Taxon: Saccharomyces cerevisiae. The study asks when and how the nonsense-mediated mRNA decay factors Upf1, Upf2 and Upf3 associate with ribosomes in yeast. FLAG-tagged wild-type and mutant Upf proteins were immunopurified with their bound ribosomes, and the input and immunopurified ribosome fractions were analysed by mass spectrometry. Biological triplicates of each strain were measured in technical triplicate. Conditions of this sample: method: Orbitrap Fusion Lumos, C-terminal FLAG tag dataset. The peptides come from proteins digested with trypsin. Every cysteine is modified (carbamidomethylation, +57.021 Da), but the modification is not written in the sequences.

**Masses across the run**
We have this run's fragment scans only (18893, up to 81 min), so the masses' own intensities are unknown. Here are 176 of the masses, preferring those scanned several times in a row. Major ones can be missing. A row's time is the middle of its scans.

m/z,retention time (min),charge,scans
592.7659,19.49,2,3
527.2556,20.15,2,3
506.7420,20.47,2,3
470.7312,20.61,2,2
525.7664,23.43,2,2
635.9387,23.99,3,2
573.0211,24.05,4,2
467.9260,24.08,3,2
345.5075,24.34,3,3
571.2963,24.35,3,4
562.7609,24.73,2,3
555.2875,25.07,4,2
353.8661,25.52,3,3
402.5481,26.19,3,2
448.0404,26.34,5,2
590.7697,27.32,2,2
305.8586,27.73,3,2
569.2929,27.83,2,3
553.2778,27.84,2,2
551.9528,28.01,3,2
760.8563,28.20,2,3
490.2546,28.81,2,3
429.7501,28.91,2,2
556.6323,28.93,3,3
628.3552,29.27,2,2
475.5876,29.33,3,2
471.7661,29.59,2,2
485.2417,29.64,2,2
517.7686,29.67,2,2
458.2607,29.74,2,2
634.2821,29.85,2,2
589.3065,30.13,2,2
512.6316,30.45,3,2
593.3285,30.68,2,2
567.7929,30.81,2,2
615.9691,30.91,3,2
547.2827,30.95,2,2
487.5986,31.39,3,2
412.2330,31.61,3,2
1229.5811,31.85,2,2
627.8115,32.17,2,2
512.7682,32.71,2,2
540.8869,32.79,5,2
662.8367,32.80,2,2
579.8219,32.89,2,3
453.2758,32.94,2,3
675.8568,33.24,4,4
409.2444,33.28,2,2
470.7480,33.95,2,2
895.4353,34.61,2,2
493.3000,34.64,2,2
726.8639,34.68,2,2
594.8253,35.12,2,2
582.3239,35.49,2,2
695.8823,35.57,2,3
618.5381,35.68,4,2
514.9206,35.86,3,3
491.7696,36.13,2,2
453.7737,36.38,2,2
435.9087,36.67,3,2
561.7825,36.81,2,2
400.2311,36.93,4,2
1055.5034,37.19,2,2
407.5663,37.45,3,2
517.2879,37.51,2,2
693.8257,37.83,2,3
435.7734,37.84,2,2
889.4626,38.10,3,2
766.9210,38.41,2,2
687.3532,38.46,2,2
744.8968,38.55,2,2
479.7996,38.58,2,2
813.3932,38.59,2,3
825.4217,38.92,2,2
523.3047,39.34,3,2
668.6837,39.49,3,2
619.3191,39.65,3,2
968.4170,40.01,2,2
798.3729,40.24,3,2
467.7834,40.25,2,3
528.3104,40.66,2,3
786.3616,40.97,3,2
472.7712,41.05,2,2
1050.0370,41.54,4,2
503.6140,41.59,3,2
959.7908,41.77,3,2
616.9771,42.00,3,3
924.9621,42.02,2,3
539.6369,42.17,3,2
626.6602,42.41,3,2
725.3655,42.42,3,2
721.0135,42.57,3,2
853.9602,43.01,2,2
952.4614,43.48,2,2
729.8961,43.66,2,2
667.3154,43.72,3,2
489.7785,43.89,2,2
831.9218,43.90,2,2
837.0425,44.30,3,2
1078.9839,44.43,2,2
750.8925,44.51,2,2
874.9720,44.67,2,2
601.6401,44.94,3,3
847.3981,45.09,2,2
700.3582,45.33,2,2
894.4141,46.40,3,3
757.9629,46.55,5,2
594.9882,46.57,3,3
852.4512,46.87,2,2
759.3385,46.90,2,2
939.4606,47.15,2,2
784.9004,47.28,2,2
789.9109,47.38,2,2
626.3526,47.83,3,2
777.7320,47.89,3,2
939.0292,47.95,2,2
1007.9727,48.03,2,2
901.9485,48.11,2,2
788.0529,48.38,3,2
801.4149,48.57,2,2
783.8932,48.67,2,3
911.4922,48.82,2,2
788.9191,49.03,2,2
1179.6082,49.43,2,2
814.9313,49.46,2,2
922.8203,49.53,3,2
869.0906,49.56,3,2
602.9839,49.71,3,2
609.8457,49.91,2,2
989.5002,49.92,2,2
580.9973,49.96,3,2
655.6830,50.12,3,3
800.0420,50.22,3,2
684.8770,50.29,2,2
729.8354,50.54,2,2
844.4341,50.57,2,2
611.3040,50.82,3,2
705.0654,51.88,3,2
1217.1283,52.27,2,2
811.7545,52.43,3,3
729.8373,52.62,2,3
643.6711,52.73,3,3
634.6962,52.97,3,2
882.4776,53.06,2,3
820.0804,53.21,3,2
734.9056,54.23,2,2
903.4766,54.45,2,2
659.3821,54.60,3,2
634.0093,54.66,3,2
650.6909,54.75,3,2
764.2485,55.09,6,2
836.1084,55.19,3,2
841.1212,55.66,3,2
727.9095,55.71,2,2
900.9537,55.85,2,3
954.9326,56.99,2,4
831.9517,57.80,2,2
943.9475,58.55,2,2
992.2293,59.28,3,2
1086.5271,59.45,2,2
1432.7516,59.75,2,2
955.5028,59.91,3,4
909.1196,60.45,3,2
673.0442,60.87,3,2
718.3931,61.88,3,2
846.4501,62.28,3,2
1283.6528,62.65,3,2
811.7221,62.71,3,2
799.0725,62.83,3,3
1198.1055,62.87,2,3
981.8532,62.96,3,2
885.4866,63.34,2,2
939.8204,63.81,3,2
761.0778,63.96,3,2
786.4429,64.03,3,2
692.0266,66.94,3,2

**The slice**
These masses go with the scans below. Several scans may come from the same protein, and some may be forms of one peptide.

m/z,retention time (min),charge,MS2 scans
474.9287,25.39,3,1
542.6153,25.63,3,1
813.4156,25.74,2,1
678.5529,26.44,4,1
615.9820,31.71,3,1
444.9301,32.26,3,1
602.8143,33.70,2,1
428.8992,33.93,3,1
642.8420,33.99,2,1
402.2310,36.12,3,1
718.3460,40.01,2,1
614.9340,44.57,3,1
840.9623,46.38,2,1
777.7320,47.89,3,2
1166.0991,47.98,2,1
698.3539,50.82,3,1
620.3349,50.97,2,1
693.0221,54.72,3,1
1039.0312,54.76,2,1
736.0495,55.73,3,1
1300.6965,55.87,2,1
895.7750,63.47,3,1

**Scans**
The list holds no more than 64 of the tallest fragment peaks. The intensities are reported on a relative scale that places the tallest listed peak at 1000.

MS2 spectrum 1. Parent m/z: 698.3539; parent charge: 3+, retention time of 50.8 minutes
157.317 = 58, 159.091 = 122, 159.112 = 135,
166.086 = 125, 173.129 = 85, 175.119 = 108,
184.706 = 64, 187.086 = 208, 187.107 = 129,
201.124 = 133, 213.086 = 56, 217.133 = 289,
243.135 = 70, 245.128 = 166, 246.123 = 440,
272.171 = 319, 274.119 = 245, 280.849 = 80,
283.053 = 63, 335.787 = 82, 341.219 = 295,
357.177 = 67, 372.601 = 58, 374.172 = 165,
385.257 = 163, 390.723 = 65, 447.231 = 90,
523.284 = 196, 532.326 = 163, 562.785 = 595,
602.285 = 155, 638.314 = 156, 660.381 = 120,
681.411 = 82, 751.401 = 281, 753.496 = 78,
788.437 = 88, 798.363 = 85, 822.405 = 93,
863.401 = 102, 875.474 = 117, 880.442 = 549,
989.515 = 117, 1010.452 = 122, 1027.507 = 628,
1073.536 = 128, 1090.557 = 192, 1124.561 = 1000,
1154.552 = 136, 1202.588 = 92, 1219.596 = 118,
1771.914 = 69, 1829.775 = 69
Candidate: VM(ox)SLWQLETNSQQFLPR
Confidence: very strong, 98%
Lower-ranked matches: nothing close
Annotated peaks:
159.091 W immonium
175.119 y1
272.171 y2
385.257 y3
447.231 b4
532.326 y4
660.381 y5
788.437 y6
875.474 y7
989.515 y8
1073.536 y9-NH3
1090.557 y9
1202.588 y10-NH3
1219.596 y10
Looks chimeric with: SWPFELDTFQK, charge 2, m/z 699.34; its peaks: b2 274.119, y4 523.284, y5 638.314, y6 751.401, y7 880.442, y8 1027.507, y9 1124.561

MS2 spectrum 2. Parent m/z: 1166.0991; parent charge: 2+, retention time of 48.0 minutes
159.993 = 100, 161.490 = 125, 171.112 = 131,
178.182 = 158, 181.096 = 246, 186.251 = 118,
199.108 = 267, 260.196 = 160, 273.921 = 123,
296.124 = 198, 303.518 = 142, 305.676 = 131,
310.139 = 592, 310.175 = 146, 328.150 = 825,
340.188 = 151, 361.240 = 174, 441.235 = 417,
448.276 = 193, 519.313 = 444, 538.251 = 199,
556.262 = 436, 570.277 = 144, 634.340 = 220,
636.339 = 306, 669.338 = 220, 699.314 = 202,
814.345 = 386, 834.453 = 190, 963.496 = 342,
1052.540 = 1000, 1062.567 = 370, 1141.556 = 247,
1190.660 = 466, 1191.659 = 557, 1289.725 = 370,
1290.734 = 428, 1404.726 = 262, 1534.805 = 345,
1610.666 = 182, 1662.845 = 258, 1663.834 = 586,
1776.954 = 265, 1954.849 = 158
Candidate: LDPTEIEEDVKVESLDASTLK
Confidence: very strong, 99%
Lower-ranked matches: nothing close
Annotated peaks:
260.196 y2
310.139 int. PTE-H2O
328.150 int. PTE
361.240 y3
441.235 int. PTEI
448.276 y4
519.313 y5
538.251 b5-H2O
556.262 b5
570.277 int. PTEIE
634.340 y6
669.338 b6
699.314 int. PTEIEE
834.453 y8
963.496 y9
1062.567 y10
1190.660 y11
1191.659 y11 13C
1289.725 y12
1290.734 y12 13C
1662.845 y15

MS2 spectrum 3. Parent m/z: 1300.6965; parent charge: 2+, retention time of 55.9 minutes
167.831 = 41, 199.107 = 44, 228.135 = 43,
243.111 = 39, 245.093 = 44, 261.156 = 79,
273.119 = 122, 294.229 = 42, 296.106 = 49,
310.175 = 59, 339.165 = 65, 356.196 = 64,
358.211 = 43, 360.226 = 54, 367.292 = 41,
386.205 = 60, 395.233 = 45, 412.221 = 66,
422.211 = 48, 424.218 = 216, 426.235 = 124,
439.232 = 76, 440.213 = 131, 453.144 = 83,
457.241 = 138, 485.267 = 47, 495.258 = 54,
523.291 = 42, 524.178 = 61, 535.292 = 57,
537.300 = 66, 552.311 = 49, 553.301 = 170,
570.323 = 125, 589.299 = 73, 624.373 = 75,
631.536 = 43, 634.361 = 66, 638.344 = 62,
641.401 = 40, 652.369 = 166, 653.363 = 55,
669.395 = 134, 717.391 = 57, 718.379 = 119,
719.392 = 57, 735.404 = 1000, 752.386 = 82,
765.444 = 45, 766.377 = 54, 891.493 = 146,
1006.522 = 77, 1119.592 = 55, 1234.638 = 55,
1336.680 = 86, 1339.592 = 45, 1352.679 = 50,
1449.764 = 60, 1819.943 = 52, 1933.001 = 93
Candidate: TGNIALVINQQLTDLDGVPTINYK
Confidence: very strong, 99%
Lower-ranked matches: nothing close
Annotated peaks:
199.107 int. PT
228.135 int. NI
243.111 int. NQ
273.119 b3
310.175 y2
358.211 a4
386.205 b4
424.218 y3
426.235 int. PTIN
439.232 b5-H2O
440.213 b5-NH3
457.241 b5
537.300 y4
552.311 b6-H2O
553.301 b6-NH3
570.323 b6
589.299 int. PTINY
638.344 y5
641.401 a7
652.369 b7-NH3
669.395 b7
717.391 y6-H2O
718.379 y6-NH3
735.404 y6
765.444 b8-NH3
891.493 y8
1006.522 y9
1119.592 y10
1234.638 y11

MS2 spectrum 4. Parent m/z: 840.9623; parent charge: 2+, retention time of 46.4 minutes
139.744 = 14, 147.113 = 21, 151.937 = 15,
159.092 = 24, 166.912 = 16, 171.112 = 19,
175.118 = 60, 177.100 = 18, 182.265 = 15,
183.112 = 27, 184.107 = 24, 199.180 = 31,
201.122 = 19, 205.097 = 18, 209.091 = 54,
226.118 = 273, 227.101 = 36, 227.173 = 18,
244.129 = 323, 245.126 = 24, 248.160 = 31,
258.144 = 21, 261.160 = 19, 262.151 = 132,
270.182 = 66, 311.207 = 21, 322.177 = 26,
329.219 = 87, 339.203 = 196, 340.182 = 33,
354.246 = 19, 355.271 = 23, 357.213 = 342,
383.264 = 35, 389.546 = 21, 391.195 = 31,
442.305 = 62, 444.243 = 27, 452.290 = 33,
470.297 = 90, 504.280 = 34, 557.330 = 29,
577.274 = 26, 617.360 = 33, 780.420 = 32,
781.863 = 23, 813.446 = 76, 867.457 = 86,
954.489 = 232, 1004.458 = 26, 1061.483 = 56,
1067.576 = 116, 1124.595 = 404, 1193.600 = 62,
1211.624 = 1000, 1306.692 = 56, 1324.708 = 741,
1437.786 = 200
Candidate: DKIISGLSSYILESR
Confidence: very strong, 99%
Lower-ranked matches: nothing close
Annotated peaks:
171.112 int. GL
175.118 y1
183.112 int. IS-H2O
199.180 int. II-CO
201.122 int. IS
226.118 b2-H2O
227.101 b2-NH3
227.173 int. II
244.129 b2
245.126 y2-NH3
258.144 int. ISG
262.151 y2
329.219 a3
339.203 b3-H2O
340.182 b3-NH3
355.271 int. KII
357.213 b3
391.195 y3
442.305 a4
452.290 b4-H2O
470.297 b4
504.280 y4
557.330 b5
617.360 y5
780.420 y6
867.457 y7
954.489 y8
1067.576 y9
1124.595 y10
1211.624 y11
1306.692 y12-H2O
1324.708 y12
1437.786 y13

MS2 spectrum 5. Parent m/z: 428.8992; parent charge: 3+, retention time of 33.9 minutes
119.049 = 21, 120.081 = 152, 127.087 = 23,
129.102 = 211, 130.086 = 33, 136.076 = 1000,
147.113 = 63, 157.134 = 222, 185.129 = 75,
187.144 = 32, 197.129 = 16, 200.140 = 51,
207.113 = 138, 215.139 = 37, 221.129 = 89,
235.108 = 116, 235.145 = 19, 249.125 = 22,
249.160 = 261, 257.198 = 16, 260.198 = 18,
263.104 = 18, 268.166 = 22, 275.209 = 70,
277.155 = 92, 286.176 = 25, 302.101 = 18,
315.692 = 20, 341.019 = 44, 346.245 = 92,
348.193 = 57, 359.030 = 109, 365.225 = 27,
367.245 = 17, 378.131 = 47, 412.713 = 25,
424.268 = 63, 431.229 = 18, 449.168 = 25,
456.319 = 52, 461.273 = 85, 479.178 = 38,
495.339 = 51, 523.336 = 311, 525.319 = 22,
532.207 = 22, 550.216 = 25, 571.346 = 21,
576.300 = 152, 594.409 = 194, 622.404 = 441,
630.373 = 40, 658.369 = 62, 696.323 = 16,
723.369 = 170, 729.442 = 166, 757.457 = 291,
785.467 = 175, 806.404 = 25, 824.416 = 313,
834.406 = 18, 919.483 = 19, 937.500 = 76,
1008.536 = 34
Candidate: LYALTFDDAKK
Confidence: very strong, 99%
Lower-ranked matches: nothing close
Annotated peaks:
120.081 F immonium
129.102 y1-H2O
130.086 y1-NH3
136.076 Y immonium
147.113 y1
157.134 int. AL-CO
185.129 int. AL
187.144 int. LT-CO
197.129 int. LT-H2O
200.140 int. AK
207.113 int. YA-CO
215.139 int. LT
221.129 int. TF-CO
235.108 int. YA
249.125 int. TF
249.160 a2
257.198 y2-H2O
263.104 int. FD
268.166 int. ALT-H2O
275.209 y2
277.155 b2
286.176 int. ALT
302.101 int. DDA
346.245 y3
348.193 b3
378.131 int. FDD
412.713 y7^2
449.168 int. FDDA
461.273 b4
479.178 int. TFDD
576.300 y5
723.369 y6
806.404 b7-H2O
824.416 b7
919.483 y8-H2O
937.500 y8
1008.536 y9

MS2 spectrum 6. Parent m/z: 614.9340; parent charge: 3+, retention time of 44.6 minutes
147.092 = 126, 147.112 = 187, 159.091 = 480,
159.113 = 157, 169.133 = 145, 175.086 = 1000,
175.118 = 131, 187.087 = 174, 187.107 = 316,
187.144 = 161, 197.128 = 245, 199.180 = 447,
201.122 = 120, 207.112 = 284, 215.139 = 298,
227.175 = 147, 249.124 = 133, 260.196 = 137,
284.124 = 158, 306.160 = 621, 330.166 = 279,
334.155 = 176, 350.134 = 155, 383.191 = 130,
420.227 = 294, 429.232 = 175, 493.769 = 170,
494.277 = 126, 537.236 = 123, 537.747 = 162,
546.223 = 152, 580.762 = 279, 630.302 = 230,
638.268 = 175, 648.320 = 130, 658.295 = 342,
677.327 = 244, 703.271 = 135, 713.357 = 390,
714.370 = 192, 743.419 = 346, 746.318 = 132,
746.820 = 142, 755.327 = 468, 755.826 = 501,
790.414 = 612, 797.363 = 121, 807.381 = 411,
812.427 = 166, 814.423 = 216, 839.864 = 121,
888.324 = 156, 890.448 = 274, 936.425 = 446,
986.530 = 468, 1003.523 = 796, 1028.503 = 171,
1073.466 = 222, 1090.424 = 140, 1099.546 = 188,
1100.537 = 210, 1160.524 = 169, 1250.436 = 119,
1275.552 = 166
Candidate: FWSFDSHESNWCLK
Confidence: very strong, 99%
Lower-ranked matches: nothing close
Annotated peaks:
147.112 y1
159.091 W immonium
260.196 y2
306.160 a2
334.155 b2
350.134 int. SFD
420.227 y3
537.236 y8^2
580.762 y9^2
638.268 y10^2
703.271 b11-H2O^2
746.318 y12-H2O^2
746.820 y12-NH3^2
755.327 y12^2
755.826 y12^2 13C
807.381 y6
839.864 y13-NH3^2
936.425 y7
1073.466 y8
1160.524 y9
1275.552 y10

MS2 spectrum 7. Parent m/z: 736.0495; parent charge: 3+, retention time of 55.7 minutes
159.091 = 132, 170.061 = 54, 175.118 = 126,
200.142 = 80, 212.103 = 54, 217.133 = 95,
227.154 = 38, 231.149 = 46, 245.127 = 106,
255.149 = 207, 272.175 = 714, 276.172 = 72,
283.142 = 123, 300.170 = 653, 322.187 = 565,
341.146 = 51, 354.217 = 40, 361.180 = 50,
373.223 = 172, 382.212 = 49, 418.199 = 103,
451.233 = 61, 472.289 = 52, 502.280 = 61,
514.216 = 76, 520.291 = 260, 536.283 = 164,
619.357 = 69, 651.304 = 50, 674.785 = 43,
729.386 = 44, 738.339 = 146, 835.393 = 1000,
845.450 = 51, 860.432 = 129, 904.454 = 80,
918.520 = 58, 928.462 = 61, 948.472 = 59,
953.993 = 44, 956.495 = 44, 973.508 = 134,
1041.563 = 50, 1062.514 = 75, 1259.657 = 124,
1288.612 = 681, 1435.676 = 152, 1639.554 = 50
Candidate: WLVPFKFPENIPSDVDFR
Confidence: very strong, 99%
Lower-ranked matches: nothing close
Annotated peaks:
159.091 W immonium
175.118 y1
217.133 int. PF-CO
245.127 int. PF
272.175 a2
276.172 int. FK
300.170 b2
322.187 y2
341.146 int. PEN
373.223 int. PFK
418.199 y7^2
472.289 int. VPFK
514.216 int. PSDVD
520.291 int. PFKF
536.283 y4
651.304 y5
738.339 y6
835.393 y7
904.454 y15^2
918.520 b7
948.472 y8
953.993 y16^2
1062.514 y9
1288.612 y11
1435.676 y12

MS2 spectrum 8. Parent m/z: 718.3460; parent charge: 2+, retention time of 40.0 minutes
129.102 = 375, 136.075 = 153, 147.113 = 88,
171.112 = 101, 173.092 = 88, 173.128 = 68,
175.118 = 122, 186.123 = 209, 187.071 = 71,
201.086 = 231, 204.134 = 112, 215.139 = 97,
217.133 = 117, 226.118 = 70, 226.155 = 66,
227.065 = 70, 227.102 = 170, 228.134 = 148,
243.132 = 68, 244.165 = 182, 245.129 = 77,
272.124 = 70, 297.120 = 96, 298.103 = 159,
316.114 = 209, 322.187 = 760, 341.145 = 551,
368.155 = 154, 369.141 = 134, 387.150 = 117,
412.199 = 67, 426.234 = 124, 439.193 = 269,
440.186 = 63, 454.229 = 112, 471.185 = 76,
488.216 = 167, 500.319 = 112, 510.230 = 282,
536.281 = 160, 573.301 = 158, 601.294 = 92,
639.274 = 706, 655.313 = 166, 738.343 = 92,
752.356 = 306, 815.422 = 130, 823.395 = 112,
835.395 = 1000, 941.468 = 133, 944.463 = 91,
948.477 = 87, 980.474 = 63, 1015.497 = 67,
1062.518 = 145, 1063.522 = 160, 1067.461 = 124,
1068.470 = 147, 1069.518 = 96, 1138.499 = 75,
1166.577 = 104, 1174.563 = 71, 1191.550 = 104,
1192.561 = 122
Relative to scan 7, this peptide measures about 770.45 Da lighter. Recurring here: that scan's y1, y2, y4, y6, y7, y8 and y9.
Candidate: FPENIPSDVDFR
Confidence: very strong, 99%
Lower-ranked matches: nothing close
Annotated peaks:
175.118 y1
217.133 a2
245.129 b2
322.187 y2
341.145 int. PEN
454.229 int. PENI
471.185 b4-NH3
488.216 b4
536.281 y4
573.301 a5
601.294 b5
738.343 y6
835.395 y7
948.477 y8
1062.518 y9
1063.522 y9 13C
1191.550 y10
1192.561 y10 13C

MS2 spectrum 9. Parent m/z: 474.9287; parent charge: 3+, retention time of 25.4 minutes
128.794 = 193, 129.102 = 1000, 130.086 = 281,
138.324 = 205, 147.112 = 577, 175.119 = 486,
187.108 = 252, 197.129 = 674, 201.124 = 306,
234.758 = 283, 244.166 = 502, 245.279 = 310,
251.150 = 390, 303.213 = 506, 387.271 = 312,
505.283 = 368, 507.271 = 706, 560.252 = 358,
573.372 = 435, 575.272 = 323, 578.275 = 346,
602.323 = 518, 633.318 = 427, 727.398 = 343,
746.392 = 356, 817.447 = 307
Candidate: HLQQVALSNDGIK
Confidence: very strong, 99%
Lower-ranked matches: nothing close
Annotated peaks:
129.102 y1-H2O
130.086 y1-NH3
147.112 y1
251.150 b2
507.271 b4
633.318 y6
746.392 y7
817.447 y8

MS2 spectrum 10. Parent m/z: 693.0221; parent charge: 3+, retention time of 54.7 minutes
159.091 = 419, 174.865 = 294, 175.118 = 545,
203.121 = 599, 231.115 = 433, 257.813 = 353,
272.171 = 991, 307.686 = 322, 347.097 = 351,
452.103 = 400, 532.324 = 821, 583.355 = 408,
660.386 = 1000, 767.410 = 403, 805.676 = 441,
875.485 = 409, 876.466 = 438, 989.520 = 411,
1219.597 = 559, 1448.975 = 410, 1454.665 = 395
Against scan 1, this peptide measures about 16.00 Da lighter. Recurring here: scan 1's y1, y2, y4, y5, y7, y8 and y10.
Candidate: VMSLWQLETNSQQFLPR
Confidence: very strong, 99%
Lower-ranked matches: nothing close
Annotated peaks:
159.091 W immonium
175.118 y1
203.121 a2
231.115 b2
272.171 y2
532.324 y4
660.386 y5
875.485 y7
989.520 y8
1219.597 y10

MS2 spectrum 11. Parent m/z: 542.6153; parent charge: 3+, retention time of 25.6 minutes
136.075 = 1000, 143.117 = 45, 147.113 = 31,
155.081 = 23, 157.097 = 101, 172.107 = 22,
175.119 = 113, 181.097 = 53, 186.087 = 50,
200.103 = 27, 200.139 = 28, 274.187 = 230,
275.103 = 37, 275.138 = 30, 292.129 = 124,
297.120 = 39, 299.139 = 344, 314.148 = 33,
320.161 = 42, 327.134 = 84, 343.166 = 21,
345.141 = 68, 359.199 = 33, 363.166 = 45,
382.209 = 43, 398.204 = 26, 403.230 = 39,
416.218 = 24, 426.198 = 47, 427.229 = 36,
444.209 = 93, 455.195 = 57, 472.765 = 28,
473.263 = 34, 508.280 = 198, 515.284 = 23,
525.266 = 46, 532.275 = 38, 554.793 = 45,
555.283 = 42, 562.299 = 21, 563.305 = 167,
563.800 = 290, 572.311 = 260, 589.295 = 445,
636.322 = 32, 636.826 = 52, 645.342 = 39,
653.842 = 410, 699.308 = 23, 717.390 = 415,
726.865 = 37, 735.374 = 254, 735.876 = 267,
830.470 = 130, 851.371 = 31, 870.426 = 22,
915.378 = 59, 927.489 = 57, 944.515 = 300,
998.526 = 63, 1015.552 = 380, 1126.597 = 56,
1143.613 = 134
Candidate: GVYYQANIKGEEVR
Confidence: very strong, 99%
Lower-ranked matches: nothing close
Annotated peaks:
136.075 Y immonium
157.097 b2
172.107 int. QA-CO
175.119 y1
186.087 int. AN
200.103 int. QA
274.187 y2
292.129 int. YQ
299.139 int. YY-CO
314.148 int. QAN
320.161 b3
327.134 int. YY
359.199 y6^2
363.166 int. YQA
403.230 y3
427.229 int. QANI
444.209 int. KGEE
455.195 int. YYQ
472.765 y8^2
473.263 y8^2 13C
508.280 y9^2
532.275 y4
563.305 y10-H2O^2
563.800 y10-NH3^2
572.311 y10^2
589.295 y5
653.842 y11^2
717.390 y6
726.865 y12-NH3^2
735.374 y12^2
735.876 y12^2 13C
830.470 y7
927.489 y8-NH3
944.515 y8
998.526 y9-NH3
1015.552 y9
1126.597 y10-NH3
1143.613 y10

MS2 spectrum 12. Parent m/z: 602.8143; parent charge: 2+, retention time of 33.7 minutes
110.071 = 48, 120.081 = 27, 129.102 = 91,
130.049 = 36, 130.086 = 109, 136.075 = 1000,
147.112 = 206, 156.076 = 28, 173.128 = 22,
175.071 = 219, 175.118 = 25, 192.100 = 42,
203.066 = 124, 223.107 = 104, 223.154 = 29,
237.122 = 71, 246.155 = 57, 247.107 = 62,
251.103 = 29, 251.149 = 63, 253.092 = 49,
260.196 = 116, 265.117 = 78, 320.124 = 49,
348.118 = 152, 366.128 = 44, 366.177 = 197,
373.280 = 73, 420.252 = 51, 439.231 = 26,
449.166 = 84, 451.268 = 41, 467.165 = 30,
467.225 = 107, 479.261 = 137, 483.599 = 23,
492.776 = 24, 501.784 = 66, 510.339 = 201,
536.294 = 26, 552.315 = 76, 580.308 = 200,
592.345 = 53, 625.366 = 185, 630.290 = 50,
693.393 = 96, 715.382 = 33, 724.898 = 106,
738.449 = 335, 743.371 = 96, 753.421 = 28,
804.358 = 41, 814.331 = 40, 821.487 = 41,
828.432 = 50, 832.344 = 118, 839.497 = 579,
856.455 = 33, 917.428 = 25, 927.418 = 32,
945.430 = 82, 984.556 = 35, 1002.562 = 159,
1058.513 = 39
Candidate: DSYTLDHIIK
Confidence: very strong, 99%
Lower-ranked matches: nothing close
Annotated peaks:
110.071 H immonium
129.102 y1-H2O
130.086 y1-NH3
136.075 Y immonium
147.112 y1
175.071 a2
203.066 b2
223.107 int. SY-CO
223.154 int. HI-CO
237.122 int. YT-CO
247.107 int. YT-H2O
251.103 int. SY
251.149 int. HI
253.092 int. DH
260.196 y2
265.117 int. YT
348.118 b3-H2O
366.128 b3
366.177 int. LDH
373.280 y3
420.252 y7^2
449.166 b4-H2O
467.225 int. TLDH
479.261 int. LDHI
492.776 y8-H2O^2
501.784 y8^2
510.339 y4
536.294 y9-H2O^2
625.366 y5
738.449 y6
814.331 b7-H2O
821.487 y7-H2O
832.344 b7
839.497 y7
917.428 a8
927.418 b8-H2O
945.430 b8
984.556 y8-H2O
1002.562 y8
1058.513 b9

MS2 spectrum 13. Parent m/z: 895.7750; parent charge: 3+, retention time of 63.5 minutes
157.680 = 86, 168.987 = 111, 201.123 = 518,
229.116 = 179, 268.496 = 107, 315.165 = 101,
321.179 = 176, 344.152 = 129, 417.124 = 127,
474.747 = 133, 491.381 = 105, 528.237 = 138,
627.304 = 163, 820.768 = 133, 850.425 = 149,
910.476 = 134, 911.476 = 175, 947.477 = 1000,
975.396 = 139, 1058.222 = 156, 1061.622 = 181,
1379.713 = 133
Candidate: DIDDALNM(ox)LFLFSNLPSTNQVSSK
Confidence: weak, 60%
Lower-ranked matches: nothing close
Annotated peaks:
201.123 a2
229.116 b2
315.165 int. SNL
321.179 y3
344.152 b3
528.237 int. PSTNQ
850.425 y8
947.477 y9

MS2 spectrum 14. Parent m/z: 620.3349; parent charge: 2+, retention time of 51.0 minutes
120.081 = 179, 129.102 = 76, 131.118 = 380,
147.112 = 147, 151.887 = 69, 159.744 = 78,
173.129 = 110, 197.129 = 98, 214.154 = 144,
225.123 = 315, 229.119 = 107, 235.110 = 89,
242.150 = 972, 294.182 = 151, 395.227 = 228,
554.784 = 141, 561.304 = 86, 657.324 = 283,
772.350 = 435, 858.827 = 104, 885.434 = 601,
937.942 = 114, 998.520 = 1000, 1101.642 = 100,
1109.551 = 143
Candidate: LQILDFDTFK
Confidence: very strong, 99%
Lower-ranked matches: nothing close
Annotated peaks:
120.081 F immonium
129.102 y1-H2O
147.112 y1
214.154 a2
225.123 b2-NH3
229.119 int. LD
242.150 b2
294.182 y2
395.227 y3
554.784 y9-H2O^2
657.324 y5
772.350 y6
885.434 y7
998.520 y8
1109.551 y9-NH3

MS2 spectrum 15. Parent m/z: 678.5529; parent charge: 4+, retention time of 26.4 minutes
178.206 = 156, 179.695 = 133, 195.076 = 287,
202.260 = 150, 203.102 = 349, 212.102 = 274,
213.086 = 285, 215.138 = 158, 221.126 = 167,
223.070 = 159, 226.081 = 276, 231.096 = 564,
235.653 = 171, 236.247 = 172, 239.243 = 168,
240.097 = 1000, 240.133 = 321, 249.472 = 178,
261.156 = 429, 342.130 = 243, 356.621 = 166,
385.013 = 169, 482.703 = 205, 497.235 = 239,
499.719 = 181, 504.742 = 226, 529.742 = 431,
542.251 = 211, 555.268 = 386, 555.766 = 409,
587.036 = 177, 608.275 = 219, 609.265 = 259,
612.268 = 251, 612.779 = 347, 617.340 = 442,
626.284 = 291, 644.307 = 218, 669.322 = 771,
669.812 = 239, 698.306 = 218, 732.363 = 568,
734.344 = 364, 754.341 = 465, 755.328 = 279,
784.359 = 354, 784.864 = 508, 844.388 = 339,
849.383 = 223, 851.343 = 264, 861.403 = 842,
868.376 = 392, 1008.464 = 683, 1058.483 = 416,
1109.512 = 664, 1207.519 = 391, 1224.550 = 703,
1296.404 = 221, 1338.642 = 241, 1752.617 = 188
Candidate: EQEKEQNEETELDTFEDNNKNK
Confidence: strong, 90%
Lower-ranked matches: nothing close
Annotated peaks:
203.102 int. ET-CO
213.086 int. ET-H2O
231.096 int. ET
240.097 b2-H2O
261.156 y2
497.235 b4-H2O
504.742 y8^2
555.268 y9^2
555.766 y9^2 13C
609.265 y15^3
612.779 y10^2
617.340 y5
626.284 b5-H2O
669.322 y11^2
732.363 y6
754.341 b6-H2O
755.328 b6-NH3
784.359 y13^2
784.864 y13^2 13C
844.388 y7-NH3
861.403 y7
868.376 b7-H2O
1008.464 y8
1109.512 y9
1207.519 y10-NH3
1224.550 y10

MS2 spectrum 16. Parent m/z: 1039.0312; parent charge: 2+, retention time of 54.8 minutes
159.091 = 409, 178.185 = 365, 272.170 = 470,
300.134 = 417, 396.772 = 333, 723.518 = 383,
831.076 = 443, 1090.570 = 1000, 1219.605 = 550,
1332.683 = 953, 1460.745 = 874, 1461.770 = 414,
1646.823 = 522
Against scan 1, this peptide measures about 15.99 Da lighter. Shared peaks include that scan's y2, y9 and y10.
Candidate: VMSLWQLETNSQQFLPR
Confidence: strong, 90%
Lower-ranked matches: nothing close
Annotated peaks:
159.091 W immonium
272.170 y2
300.134 b3-H2O
1090.570 y9
1219.605 y10
1332.683 y11
1460.745 y12
1646.823 y13

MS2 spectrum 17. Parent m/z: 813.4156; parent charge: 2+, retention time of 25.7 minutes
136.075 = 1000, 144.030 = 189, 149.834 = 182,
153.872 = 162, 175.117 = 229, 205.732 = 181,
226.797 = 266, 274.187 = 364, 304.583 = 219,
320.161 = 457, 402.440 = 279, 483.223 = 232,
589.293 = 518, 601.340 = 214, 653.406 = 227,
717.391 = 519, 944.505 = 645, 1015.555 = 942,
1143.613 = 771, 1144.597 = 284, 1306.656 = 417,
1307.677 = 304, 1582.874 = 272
The same neutral mass as scan 11, in a different charge state and at about the same time. The peaks in common include scan 11's b3, y1, y2, y5, y6, y8, y9 and y10.
Candidate: GVYYQANIKGEEVR
Confidence: very strong, 99%
Lower-ranked matches: nothing close
Annotated peaks:
136.075 Y immonium
175.117 y1
274.187 y2
320.161 b3
483.223 b4
589.293 y5
717.391 y6
944.505 y8
1015.555 y9
1143.613 y10
1306.656 y11

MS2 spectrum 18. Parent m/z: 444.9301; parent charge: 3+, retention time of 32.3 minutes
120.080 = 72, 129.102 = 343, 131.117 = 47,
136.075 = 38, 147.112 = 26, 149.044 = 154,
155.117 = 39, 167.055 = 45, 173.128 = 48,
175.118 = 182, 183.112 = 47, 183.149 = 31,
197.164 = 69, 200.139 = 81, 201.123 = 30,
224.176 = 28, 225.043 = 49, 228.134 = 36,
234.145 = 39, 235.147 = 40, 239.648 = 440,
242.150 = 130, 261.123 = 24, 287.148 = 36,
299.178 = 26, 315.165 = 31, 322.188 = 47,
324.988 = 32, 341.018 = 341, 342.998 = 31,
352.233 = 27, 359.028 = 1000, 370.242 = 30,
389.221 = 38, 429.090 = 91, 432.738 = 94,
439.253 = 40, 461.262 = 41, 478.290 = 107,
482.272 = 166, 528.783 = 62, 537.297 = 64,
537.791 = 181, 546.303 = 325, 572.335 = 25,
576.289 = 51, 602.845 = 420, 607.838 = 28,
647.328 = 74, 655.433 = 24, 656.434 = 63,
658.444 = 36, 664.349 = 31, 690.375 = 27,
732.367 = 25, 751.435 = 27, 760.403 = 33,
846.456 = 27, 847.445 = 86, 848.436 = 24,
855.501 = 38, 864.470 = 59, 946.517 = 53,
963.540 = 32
Candidate: KLQVSLADFRR
Confidence: very strong, 99%
Lower-ranked matches: nothing close
Annotated peaks:
120.080 F immonium
173.128 int. SL-CO
175.118 y1
183.112 int. SL-H2O
200.139 int. QV-CO
201.123 int. SL
224.176 b2-H2O
228.134 int. QV
239.648 y3^2
242.150 int. LQ
315.165 int. QVS
352.233 b3-H2O
370.242 b3
389.221 y6^2
432.738 y7^2
439.253 precursor-NH3^3
461.262 y3-NH3
478.290 y3
482.272 y8^2
537.297 y9-H2O^2
537.791 y9-NH3^2
546.303 y9^2
576.289 y4-NH3
602.845 y10^2
647.328 y5-NH3
664.349 y5
760.403 y6-NH3
846.456 y7-H2O
847.445 y7-NH3
855.501 b8
864.470 y7
946.517 y8-NH3
963.540 y8

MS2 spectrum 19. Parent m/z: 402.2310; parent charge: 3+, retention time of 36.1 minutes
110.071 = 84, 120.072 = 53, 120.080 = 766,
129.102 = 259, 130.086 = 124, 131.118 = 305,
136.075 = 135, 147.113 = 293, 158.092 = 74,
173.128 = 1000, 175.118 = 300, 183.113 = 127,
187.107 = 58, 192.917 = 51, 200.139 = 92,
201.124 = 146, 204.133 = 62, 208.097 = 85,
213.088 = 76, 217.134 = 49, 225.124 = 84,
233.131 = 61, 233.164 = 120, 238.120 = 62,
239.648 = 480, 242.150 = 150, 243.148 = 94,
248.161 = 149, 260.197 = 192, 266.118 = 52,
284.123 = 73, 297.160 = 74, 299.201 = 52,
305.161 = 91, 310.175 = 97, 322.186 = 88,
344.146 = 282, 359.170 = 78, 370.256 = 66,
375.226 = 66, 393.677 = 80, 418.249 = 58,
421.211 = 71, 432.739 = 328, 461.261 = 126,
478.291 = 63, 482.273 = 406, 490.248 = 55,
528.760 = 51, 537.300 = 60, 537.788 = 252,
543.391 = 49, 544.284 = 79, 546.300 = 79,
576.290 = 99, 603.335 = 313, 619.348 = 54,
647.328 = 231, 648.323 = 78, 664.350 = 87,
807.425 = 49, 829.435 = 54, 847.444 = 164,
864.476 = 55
Compared with scan 18, this peptide measures about 128.10 Da lighter. The peaks in common include scan 18's y1, y3, y3^2, y5, y7, y7^2, y8^2 and y9^2. Moved by the same mass: scan 18's b3 to 242.150 (b2 here).
Candidate: LQVSLADFRR
Confidence: very strong, 99%
Lower-ranked matches: nothing close
Annotated peaks:
120.080 F immonium
158.092 y1-NH3
173.128 int. SL-CO
175.118 y1
183.113 int. SL-H2O
187.107 int. VS
201.124 int. SL
225.124 b2-NH3
239.648 y3^2
242.150 b2
297.160 y4^2
432.739 y7^2
461.261 y3-NH3
478.291 y3
482.273 y8^2
537.300 y9-H2O^2
537.788 y9-NH3^2
546.300 y9^2
576.290 y4-NH3
647.328 y5-NH3
664.350 y5
847.444 y7-NH3
864.476 y7

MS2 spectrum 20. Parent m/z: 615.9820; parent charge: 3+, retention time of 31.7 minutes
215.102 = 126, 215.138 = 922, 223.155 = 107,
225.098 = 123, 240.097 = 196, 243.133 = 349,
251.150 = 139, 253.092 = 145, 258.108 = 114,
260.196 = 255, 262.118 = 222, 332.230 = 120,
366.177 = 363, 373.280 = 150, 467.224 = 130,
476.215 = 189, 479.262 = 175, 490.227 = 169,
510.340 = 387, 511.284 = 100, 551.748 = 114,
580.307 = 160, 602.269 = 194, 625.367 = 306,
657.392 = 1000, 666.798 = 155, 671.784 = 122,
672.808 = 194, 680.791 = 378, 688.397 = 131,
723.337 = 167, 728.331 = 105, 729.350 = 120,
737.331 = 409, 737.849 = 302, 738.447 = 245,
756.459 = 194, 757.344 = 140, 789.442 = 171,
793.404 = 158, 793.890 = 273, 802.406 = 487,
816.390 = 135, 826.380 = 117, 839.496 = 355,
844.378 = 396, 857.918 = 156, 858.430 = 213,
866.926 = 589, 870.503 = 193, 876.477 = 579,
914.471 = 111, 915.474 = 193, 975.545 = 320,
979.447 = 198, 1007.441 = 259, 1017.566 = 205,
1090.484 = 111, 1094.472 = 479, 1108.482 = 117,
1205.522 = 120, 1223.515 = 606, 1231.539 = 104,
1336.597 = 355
Against scan 12, this peptide measures about 641.31 Da heavier. The peaks in common include that scan's y2, y3, y4, y5, y6 and y7. Moved by the same mass: scan 12's b2 to 844.378 (b7 here), b3 to 1007.441 (b8 here).
Candidate: LEENRDSYTLDHIIK
Confidence: very strong, 99%
Lower-ranked matches: nothing close
Annotated peaks:
215.138 a2
223.155 int. HI-CO
225.098 int. DH-CO
243.133 b2
251.150 int. HI
253.092 int. DH
260.196 y2
366.177 int. LDH
373.280 y3
467.224 int. TLDH
479.262 int. LDHI
510.340 y4
625.367 y5
728.331 b12-H2O^2
729.350 a6
737.331 b12^2
738.447 y6
757.344 b6
793.404 y13-H2O^2
802.406 y13^2
839.496 y7
844.378 b7
857.918 y14-H2O^2
866.926 y14^2
979.447 a8
1007.441 b8
1090.484 b9-H2O
1108.482 b9
1336.597 b11

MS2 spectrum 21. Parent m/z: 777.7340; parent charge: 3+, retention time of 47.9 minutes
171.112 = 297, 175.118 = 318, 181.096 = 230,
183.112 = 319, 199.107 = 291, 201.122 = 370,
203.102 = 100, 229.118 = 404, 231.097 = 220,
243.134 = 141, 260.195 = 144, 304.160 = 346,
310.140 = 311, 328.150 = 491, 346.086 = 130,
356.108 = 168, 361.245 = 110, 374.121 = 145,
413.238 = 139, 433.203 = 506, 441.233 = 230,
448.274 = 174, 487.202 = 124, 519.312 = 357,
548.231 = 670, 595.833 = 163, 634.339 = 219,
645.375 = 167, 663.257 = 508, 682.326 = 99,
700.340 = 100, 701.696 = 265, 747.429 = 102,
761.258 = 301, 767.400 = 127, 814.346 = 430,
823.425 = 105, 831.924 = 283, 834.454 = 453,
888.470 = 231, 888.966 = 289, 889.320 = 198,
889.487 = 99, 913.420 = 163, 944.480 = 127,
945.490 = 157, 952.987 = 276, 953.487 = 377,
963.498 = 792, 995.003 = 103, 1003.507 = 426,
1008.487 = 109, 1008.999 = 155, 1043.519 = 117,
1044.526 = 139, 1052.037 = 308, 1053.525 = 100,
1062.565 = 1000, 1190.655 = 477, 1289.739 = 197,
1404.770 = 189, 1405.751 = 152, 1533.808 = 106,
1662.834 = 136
The same neutral mass as scan 2, in a different charge state and at about the same time. The peaks in common include scan 2's y5, y6, y8, y9, y10, y11, y12 and y15.
Candidate: LDPTEIEEDVKVESLDASTLK
Confidence: very strong, 99%
Lower-ranked matches: nothing close
Annotated peaks:
171.112 int. PT-CO
181.096 int. PT-H2O
199.107 int. PT
201.122 a2
203.102 int. TE-CO
229.118 b2
231.097 int. TE
243.134 int. EI
260.195 y2
310.140 int. PTE-H2O
328.150 int. PTE
356.108 int. EED-H2O
361.245 y3
374.121 int. EED
441.233 int. PTEI
448.274 y4
487.202 int. IEED
519.312 y5
595.833 y11^2
634.339 y6
645.375 y12^2
701.696 y19^3
747.429 y7
767.400 y14^2
823.425 y15-NH3^2
831.924 y15^2
834.454 y8
888.470 y16^2
888.966 y16^2 13C
944.480 y17-NH3^2
945.490 y9-H2O
952.987 y17^2
953.487 y17^2 13C
963.498 y9
995.003 y18-NH3^2
1003.507 y18^2
1043.519 y19-NH3^2
1052.037 y19^2
1062.565 y10
1190.655 y11
1289.739 y12
1404.770 y13
1533.808 y14
1662.834 y15

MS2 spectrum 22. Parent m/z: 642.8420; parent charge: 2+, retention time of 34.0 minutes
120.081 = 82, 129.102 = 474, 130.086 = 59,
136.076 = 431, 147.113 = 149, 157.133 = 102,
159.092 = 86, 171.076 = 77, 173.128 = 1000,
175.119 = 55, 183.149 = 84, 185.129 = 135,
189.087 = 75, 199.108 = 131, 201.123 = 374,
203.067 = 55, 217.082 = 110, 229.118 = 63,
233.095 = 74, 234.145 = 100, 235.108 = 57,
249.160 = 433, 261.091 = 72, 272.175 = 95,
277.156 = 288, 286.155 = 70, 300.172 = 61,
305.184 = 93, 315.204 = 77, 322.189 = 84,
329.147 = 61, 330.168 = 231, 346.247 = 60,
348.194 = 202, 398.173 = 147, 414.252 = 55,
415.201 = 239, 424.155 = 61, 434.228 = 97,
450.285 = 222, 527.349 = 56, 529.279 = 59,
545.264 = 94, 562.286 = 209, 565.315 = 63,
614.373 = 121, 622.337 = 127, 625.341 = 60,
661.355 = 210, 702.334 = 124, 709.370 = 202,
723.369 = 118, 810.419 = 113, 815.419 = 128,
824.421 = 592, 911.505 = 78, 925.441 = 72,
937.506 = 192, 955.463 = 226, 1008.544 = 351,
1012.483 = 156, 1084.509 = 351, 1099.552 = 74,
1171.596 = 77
The same neutral mass as scan 5, at another charge and at about the same time. Shared peaks include that scan's b2, b3, b7, y1, y3, y6, y8 and y9.
Candidate: LYALTFDDAKK
Confidence: very strong, 99%
Lower-ranked matches: nothing close
Annotated peaks:
120.081 F immonium
129.102 y1-H2O
130.086 y1-NH3
136.076 Y immonium
147.113 y1
249.160 a2
277.156 b2
346.247 y3
348.194 b3
723.369 y6
824.421 b7
937.506 y8
1008.544 y9
1171.596 y10

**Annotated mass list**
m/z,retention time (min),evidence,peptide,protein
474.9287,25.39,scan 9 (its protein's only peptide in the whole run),HLQQVALSNDGIK,CIN1 (rests on one peptide)
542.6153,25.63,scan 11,GVYYQANIKGEEVR,NOP7
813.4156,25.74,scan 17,GVYYQANIKGEEVR,NOP7
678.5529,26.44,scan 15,EQEKEQNEETELDTFEDNNKNK,NOP7
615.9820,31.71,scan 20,LEENRDSYTLDHIIK,NOP7
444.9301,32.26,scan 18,KLQVSLADFRR,NOP7
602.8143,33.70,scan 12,DSYTLDHIIK,NOP7
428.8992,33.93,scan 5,LYALTFDDAKK,NAN1
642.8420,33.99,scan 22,LYALTFDDAKK,NAN1
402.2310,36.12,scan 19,LQVSLADFRR,NOP7
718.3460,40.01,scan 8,FPENIPSDVDFR,NOP7
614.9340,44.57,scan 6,FWSFDSHESNWCLK,NAN1
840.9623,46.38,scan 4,DKIISGLSSYILESR,NOP7
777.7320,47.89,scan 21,LDPTEIEEDVKVESLDASTLK,NOP7
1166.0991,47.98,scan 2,LDPTEIEEDVKVESLDASTLK,NOP7
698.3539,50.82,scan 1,VM(ox)SLWQLETNSQQFLPR,NAN1
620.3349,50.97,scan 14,LQILDFDTFK,NAN1
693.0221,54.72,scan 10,VMSLWQLETNSQQFLPR,NAN1
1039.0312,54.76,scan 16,VMSLWQLETNSQQFLPR,NAN1
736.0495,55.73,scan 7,WLVPFKFPENIPSDVDFR,NOP7
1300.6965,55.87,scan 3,TGNIALVINQQLTDLDGVPTINYK,NAN1
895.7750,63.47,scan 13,DIDDALNM(ox)LFLFSNLPSTNQVSSK (uncertain),"NOP7, if the peptide is right"

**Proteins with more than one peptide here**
- Scans 1, 3, 5, 6, 10, 14, 16 and 22: 5 peptides of NET1-associated nuclear protein 1 (NAN1, Q02931). These scans cover residues 173-183, 320-336, 584-597, 630-639 and 717-740 of its 896 residues.
- Scans 2, 4, 7, 8, 11, 12, 15, 17, 18, 19, 20 and 21: 10 peptides of Pescadillo homolog (NOP7, P53261). These scans cover residues 24-34, 105-119, 185-216, 253-267, 275-295 and 321-342 of its 605 residues. Scan 13 may belong here too.